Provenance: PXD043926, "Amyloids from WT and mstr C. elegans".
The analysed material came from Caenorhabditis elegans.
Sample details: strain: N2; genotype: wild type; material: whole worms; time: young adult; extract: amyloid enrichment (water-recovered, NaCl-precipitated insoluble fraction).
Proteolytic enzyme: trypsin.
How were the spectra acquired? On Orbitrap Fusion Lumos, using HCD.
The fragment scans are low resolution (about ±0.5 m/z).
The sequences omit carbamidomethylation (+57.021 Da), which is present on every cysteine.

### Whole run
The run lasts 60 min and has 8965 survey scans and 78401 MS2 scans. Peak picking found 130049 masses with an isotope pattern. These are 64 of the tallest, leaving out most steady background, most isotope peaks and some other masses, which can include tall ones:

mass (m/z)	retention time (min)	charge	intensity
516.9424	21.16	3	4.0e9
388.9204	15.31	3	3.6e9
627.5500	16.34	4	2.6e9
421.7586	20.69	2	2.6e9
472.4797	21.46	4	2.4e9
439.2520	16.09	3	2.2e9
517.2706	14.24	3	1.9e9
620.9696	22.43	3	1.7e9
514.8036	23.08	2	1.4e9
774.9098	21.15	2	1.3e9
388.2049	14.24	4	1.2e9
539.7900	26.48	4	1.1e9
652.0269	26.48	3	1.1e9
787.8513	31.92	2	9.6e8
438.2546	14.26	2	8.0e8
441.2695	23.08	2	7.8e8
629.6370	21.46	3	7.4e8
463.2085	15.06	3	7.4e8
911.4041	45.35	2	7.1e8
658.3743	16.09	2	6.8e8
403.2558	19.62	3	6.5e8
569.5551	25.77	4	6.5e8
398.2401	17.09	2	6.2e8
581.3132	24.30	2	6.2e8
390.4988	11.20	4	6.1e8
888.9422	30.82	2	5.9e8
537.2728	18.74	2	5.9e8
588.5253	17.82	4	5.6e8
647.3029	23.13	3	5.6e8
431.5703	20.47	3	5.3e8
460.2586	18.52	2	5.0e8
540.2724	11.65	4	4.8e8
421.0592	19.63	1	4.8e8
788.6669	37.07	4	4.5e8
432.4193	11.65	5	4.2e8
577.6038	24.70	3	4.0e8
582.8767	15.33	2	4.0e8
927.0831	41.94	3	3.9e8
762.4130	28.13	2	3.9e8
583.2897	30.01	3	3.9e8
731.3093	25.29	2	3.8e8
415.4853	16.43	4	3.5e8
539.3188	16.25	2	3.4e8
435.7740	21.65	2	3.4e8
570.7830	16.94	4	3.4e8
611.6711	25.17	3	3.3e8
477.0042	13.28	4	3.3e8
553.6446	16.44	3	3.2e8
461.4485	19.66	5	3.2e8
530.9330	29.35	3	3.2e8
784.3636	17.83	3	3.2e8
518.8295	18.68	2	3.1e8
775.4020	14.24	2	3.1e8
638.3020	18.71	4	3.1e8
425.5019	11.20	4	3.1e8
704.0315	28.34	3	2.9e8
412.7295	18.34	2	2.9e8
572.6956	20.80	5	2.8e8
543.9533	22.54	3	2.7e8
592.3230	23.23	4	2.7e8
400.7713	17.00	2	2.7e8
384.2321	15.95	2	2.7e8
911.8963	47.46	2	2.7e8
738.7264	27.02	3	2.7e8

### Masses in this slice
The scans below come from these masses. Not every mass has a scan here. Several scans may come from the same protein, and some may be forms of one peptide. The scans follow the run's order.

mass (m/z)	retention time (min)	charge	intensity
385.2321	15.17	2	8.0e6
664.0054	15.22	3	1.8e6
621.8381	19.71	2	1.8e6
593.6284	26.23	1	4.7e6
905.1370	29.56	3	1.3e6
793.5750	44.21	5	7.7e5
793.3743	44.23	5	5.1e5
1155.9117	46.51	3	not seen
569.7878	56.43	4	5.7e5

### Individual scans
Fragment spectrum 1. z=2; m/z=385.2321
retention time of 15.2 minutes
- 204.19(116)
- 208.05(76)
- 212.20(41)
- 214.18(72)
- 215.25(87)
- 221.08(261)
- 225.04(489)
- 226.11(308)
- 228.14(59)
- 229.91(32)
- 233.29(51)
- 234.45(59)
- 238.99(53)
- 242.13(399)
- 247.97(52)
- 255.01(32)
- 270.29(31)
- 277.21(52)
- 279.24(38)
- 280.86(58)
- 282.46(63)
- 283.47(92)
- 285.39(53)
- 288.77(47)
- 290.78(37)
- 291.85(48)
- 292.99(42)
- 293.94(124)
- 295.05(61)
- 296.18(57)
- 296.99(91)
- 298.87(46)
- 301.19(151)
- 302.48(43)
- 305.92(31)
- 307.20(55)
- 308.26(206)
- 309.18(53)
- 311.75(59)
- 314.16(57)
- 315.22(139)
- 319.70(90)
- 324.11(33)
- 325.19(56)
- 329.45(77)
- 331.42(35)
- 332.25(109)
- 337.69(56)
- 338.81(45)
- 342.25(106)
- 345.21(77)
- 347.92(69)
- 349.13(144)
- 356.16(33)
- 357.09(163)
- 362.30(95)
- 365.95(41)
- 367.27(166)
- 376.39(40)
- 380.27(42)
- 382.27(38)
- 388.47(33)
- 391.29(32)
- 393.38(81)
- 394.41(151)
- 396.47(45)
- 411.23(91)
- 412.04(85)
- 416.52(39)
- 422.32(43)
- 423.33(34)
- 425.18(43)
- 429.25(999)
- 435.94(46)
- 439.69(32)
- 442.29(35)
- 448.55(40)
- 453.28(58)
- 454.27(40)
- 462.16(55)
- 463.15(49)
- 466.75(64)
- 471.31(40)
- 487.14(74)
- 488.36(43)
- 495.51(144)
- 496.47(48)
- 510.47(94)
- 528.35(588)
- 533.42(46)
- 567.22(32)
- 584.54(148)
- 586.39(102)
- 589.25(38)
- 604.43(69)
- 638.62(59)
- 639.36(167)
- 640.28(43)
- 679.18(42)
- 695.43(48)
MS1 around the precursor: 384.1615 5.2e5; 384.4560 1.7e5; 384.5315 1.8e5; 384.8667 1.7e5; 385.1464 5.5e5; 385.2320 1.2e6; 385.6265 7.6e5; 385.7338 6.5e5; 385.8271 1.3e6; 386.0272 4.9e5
Peaks accounted for: 204.19 y2, 332.25 y3, 429.25 y4, 215.25 y4++, 528.35 y5, 242.13 b2, 315.22 y3-NH3, 639.36 y6-NH3, 214.18 a2, 640.28 y6-NH3 13C
Proposed sequence: LQVPQGK
Confidence: 90%

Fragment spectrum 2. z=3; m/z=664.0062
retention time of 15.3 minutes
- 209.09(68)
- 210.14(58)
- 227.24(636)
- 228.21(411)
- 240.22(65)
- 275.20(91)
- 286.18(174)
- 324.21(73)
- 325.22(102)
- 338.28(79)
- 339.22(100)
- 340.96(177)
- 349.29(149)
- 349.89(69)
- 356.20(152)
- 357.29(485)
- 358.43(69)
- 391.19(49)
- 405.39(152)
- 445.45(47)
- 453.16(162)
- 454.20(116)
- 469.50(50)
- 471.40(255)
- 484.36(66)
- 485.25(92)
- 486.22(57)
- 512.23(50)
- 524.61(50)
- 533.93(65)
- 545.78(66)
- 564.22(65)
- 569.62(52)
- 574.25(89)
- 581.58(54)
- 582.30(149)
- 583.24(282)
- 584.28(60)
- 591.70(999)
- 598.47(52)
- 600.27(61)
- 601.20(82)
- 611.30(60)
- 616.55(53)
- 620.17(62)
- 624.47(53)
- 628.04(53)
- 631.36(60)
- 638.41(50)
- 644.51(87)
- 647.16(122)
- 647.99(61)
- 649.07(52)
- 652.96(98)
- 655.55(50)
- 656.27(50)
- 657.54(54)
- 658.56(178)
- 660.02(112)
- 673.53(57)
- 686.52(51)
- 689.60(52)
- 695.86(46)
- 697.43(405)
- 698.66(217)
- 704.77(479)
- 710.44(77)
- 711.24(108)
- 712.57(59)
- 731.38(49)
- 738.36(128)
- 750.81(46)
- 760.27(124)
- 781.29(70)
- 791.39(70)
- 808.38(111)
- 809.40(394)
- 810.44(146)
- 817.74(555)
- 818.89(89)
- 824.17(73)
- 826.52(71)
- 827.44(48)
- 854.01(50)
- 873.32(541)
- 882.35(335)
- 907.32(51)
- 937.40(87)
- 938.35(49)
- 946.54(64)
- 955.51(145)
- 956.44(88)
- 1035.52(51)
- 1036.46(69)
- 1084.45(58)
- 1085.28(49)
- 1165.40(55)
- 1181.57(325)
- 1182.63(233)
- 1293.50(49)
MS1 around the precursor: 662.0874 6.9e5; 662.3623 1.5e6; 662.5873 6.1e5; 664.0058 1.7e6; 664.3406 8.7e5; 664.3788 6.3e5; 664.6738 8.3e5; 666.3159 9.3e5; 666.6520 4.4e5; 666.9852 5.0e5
Peaks accounted for: 275.20 y2, 471.40 y4, 697.43 y6, 349.29 y6++, 826.52 y7, 955.51 y8, 1181.57 y10, 591.70 y10++, 704.77 y12++, 817.74 y14++, 882.35 y15++, 357.29 b3, 340.96 b6++, 809.40 b7, 405.39 b7++, 1035.52 b9, 1293.50 b11, 339.22 b3-H2O, 791.39 b7-H2O, 356.20 y3-H2O or y9-H2O+++, 574.25 b10-NH3++ or b10-H2O++, 583.24 b5 or b10++, 808.38 y14-H2O++ or y7-H2O, 358.43 b3 13C, 810.44 b7 13C, 827.44 y7 13C, 956.44 y8 13C, 1182.63 y10 13C
Proposed sequence: VKEPEPEPEEEPEPVKK
Confidence: 99%

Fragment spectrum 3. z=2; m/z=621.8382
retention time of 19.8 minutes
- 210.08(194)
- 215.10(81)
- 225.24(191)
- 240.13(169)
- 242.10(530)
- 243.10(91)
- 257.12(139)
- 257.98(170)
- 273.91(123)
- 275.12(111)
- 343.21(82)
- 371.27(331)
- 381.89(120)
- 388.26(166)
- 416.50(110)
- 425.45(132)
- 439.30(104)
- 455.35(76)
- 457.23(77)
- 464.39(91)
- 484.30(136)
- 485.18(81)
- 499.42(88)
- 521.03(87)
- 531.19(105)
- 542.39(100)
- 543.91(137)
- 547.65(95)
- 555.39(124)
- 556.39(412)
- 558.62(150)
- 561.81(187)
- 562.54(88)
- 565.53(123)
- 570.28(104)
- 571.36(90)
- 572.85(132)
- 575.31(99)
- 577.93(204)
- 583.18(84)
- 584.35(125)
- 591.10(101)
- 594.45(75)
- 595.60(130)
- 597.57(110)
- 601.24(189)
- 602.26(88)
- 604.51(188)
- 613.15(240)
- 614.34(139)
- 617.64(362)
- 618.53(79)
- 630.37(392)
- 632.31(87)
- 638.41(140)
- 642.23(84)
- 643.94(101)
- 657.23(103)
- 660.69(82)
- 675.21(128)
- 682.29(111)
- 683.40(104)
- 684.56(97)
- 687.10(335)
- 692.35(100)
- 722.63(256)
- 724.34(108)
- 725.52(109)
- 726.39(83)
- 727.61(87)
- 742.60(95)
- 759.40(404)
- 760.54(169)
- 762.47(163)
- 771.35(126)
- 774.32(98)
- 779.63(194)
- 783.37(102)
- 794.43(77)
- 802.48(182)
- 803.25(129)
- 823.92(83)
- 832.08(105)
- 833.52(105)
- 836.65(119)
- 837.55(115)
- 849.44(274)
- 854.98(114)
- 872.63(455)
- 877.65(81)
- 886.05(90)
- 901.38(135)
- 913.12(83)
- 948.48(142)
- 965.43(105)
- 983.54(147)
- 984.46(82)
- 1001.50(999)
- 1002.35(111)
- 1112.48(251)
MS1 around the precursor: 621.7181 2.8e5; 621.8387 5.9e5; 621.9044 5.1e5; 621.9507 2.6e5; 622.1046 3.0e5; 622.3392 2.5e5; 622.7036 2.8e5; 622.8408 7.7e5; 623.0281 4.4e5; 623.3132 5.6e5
Peaks accounted for: 388.26 y3, 630.37 y5, 759.40 y6, 872.63 y7, 1001.50 y8, 242.10 b2, 371.27 b3, 484.30 b4, 257.12 y2-H2O, 983.54 y8-H2O, 556.39 y9-H2O++, 343.21 a3, 760.54 y6 13C, 1002.35 y8 13C
Proposed sequence: LQEIENQLQK
Confidence: 99%

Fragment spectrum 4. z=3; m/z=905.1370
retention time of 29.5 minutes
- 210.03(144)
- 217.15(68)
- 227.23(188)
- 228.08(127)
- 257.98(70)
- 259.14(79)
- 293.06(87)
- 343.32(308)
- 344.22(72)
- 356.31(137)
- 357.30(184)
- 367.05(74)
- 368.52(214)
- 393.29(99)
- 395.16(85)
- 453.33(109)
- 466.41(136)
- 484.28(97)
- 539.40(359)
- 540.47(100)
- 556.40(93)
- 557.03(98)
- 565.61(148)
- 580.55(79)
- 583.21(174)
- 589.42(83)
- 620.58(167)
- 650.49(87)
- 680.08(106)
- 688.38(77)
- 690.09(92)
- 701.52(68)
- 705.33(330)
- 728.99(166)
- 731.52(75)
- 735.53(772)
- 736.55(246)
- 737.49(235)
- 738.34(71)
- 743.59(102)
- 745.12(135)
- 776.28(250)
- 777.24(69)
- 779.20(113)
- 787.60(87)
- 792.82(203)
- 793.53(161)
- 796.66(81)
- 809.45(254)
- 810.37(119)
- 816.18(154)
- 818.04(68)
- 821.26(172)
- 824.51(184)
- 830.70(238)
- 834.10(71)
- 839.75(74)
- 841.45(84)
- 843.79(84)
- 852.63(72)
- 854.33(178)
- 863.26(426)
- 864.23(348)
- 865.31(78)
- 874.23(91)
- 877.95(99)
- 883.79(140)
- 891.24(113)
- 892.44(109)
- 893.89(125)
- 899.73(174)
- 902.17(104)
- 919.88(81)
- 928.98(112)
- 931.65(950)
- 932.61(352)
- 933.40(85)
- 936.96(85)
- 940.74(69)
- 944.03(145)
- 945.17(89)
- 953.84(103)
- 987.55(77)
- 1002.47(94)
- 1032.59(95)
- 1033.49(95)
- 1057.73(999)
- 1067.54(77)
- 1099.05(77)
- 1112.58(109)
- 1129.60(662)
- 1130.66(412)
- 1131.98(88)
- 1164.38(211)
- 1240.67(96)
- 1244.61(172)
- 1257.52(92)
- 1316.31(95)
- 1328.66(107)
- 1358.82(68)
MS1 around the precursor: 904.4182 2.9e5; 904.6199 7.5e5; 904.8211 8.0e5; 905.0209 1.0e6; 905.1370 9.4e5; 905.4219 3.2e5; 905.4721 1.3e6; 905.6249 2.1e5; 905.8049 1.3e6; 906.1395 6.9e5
Peaks accounted for: 343.32 y3, 539.40 y5, 735.53 y7, 368.52 y7++, 931.65 y9, 466.41 y9++, 1032.59 y10, 1129.60 y11, 565.61 y11++, 357.30 b3, 809.45 b7, 728.99 b12++, 792.82 b13++, 841.45 b14++, 940.74 b16++, 540.47 y5 13C, 736.55 y7 13C, 810.37 b7 13C, 932.61 y9 13C
Proposed sequence: VKEPEPEPEEYEQPTPVPVPVPVK
Confidence: 99%

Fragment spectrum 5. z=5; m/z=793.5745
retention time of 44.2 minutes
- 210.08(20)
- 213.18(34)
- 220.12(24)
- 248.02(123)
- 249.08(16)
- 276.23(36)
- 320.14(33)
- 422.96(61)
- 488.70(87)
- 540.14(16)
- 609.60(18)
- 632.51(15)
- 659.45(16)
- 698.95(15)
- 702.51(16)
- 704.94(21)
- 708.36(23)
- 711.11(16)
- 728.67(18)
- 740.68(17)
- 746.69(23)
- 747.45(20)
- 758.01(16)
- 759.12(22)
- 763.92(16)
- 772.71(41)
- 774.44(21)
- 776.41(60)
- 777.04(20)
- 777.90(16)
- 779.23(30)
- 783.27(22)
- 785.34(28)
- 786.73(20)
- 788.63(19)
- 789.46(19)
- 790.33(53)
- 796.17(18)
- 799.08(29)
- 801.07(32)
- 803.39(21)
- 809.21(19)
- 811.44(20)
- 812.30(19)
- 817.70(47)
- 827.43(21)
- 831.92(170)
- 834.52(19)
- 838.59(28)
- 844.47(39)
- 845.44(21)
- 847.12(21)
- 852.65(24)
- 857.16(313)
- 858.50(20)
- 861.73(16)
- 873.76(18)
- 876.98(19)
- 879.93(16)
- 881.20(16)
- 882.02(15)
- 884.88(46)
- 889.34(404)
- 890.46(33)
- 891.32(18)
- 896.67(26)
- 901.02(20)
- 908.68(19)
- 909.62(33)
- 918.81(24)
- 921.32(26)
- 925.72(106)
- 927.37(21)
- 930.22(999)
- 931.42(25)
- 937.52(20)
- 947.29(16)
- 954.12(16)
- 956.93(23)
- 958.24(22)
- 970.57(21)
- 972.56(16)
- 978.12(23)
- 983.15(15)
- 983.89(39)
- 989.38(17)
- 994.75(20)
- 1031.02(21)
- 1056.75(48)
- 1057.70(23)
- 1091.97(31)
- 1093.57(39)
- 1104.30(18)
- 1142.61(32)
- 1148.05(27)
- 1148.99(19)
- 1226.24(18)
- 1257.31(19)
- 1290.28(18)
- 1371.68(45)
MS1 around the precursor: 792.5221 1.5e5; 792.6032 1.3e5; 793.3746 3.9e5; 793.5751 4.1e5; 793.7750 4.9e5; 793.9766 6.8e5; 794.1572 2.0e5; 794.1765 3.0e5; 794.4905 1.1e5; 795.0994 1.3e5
Peaks accounted for: 276.23 y2, 844.47 y7, 488.70 y8++, 1056.75 y17++, 248.02 b2, 220.12 a2, 845.44 y7 13C
Proposed sequence: SCYETGERPEIESELAFESFRDILEMPDKVETR selected as M+1
Confidence: 99%

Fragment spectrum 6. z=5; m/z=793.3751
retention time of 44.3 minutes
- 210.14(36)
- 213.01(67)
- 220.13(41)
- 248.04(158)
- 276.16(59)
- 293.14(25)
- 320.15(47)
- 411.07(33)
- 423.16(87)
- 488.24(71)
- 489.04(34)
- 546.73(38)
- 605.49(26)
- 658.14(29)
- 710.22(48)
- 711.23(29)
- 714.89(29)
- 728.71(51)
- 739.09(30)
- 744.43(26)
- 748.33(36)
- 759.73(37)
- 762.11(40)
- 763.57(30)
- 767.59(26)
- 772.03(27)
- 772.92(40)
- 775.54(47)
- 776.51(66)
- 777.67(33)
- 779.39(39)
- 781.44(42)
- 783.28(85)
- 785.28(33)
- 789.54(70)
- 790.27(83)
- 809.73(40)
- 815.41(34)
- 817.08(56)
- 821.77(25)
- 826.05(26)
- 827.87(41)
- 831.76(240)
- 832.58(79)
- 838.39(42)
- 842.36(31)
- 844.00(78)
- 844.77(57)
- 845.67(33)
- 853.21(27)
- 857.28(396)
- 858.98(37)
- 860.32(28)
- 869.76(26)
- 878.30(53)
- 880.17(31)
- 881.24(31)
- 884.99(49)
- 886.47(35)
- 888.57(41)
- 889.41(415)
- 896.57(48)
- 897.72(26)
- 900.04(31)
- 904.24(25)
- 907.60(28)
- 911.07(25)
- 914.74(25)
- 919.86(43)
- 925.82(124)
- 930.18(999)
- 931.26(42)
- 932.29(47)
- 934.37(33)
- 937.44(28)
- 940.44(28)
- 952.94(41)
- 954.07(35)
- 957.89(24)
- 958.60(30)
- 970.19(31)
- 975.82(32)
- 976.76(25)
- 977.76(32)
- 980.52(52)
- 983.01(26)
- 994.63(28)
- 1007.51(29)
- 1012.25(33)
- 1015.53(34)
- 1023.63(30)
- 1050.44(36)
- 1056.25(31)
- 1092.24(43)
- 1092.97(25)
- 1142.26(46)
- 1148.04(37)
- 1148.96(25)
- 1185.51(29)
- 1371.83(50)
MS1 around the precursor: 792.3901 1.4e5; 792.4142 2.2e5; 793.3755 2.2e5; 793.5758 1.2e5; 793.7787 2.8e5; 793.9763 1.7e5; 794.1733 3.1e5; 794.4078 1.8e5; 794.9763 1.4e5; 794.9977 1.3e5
Peaks accounted for: 276.16 y2, 423.16 y7++, 248.04 b2, 411.07 b3
Proposed sequence: SCYETGERPEIESELAFESFRDILEMPDKVETR
Confidence: 70%

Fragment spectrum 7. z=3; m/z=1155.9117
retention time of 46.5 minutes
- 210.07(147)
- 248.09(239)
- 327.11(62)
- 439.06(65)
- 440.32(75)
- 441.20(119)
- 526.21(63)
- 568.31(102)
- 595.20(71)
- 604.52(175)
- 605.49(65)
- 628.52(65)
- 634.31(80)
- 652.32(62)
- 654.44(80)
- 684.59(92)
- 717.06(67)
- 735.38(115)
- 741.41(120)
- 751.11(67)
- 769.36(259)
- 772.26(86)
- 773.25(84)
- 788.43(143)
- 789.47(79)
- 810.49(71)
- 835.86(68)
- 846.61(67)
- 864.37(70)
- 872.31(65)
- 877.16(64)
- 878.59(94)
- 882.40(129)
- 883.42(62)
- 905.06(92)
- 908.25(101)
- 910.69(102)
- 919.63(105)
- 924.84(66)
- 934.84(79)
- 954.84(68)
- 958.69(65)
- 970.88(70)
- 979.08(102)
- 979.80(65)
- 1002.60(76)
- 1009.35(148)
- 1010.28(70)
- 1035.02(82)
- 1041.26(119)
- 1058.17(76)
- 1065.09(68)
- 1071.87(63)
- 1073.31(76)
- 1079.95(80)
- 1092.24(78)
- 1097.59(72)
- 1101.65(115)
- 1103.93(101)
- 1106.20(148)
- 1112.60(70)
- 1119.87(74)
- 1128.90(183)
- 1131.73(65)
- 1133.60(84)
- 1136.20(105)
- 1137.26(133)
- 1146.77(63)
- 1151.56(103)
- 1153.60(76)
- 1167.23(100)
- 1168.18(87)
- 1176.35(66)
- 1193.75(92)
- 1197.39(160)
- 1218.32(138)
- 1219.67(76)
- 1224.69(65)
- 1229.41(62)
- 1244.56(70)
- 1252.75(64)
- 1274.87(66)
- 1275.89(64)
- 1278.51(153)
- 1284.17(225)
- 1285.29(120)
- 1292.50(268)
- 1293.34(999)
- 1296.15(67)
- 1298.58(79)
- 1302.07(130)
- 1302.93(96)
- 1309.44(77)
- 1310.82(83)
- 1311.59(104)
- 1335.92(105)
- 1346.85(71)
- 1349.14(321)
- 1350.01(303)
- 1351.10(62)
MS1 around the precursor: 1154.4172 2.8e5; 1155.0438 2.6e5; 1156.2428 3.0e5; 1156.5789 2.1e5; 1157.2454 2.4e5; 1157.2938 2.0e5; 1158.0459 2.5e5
Peaks accounted for: 604.52 y6, 788.43 y8, 1002.60 y10, 1131.73 y11, 1009.35 y19++, 1137.26 y21++, 1193.75 y22++, 1349.14 y25++, 248.09 b2, 526.21 b4, 769.36 b7, 882.40 b8, 595.20 b5-H2O, 864.37 b8-H2O, 605.49 y6 13C, 789.47 y8 13C, 883.42 b8 13C
Proposed sequence: SCYDSGVLPTIQQWSEAPTLTETIALGSKNAK
Confidence: 90%

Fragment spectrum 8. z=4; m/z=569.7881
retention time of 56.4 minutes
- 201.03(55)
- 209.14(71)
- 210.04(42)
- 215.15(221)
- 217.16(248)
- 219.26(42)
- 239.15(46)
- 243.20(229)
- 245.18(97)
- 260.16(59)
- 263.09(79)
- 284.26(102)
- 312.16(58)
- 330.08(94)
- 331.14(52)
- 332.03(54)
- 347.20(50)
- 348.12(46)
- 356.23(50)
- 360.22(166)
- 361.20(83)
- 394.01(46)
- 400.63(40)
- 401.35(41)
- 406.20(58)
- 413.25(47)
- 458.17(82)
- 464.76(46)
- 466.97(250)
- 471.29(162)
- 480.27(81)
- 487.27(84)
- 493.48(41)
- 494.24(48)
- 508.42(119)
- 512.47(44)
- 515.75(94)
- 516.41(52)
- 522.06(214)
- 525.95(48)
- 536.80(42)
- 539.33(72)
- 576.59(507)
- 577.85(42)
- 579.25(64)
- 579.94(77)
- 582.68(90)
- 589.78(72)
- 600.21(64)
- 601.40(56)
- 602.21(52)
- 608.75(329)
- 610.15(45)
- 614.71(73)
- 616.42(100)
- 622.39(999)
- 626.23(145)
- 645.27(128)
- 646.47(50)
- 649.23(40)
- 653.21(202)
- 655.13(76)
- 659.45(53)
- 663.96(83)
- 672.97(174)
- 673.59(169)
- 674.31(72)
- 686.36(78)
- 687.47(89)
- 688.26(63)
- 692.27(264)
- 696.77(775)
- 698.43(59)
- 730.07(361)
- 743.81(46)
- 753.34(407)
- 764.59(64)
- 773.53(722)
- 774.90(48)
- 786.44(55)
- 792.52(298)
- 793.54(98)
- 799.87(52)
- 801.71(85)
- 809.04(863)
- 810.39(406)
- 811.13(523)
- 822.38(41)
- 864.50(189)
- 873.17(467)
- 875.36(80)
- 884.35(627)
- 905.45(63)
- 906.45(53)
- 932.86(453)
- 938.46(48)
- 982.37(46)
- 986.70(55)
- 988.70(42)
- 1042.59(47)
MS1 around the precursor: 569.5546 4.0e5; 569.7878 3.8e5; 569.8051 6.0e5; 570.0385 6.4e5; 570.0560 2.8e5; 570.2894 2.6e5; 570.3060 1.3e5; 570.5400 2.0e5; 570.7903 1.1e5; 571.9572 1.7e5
Peaks accounted for: 508.42 y3, 645.27 y4, 792.52 y5, 905.45 y6, 1042.59 y7, 522.06 y7++, 653.21 y9++, 696.77 y10++, 753.34 y11++, 810.39 y12++, 884.35 y13++, 932.86 y14++, 622.39 y14+++, 284.26 b3, 413.25 b4, 687.47 y10-H2O++, 608.75 b11-H2O++, 646.47 y4 13C, 793.54 y5 13C
Proposed sequence: GLIEPFDISFDHIFHFWR
Confidence: 99%

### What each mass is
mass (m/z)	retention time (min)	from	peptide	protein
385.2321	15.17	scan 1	LQVPQGK	Protein PFC0760c-like (G5EFT0)
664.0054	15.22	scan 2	VKEPEPEPEEEPEPVKK	Protein PFC0760c-like (G5EFT0)
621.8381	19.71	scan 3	LQEIENQLQK	Protein PFC0760c-like (G5EFT0)
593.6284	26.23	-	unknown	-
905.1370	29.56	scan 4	VKEPEPEPEEYEQPTPVPVPVPVK	Protein PFC0760c-like (G5EFT0)
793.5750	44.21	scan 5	SCYETGERPEIESELAFESFRDILEMPDKVETR selected as M+1	Protein PFC0760c-like (G5EFT0)
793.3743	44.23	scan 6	SCYETGERPEIESELAFESFRDILEMPDKVETR (uncertain)	Protein PFC0760c-like (G5EFT0), if the peptide is right
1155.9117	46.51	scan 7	SCYDSGVLPTIQQWSEAPTLTETIALGSKNAK	Protein PFC0760c-like (G5EFT0)
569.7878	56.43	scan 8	GLIEPFDISFDHIFHFWR	Protein PFC0760c-like (G5EFT0)

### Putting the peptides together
- Scans 1, 2, 3, 4, 5, 7 and 8: 7 peptides of Protein PFC0760c-like (CELE_T12D8.9, G5EFT0). These scans cover residues 263-280, 347-353, 390-399, 471-503, 703-719, 771-794 and 972-1003 of its 1183 residues. Scan 6 may belong here too.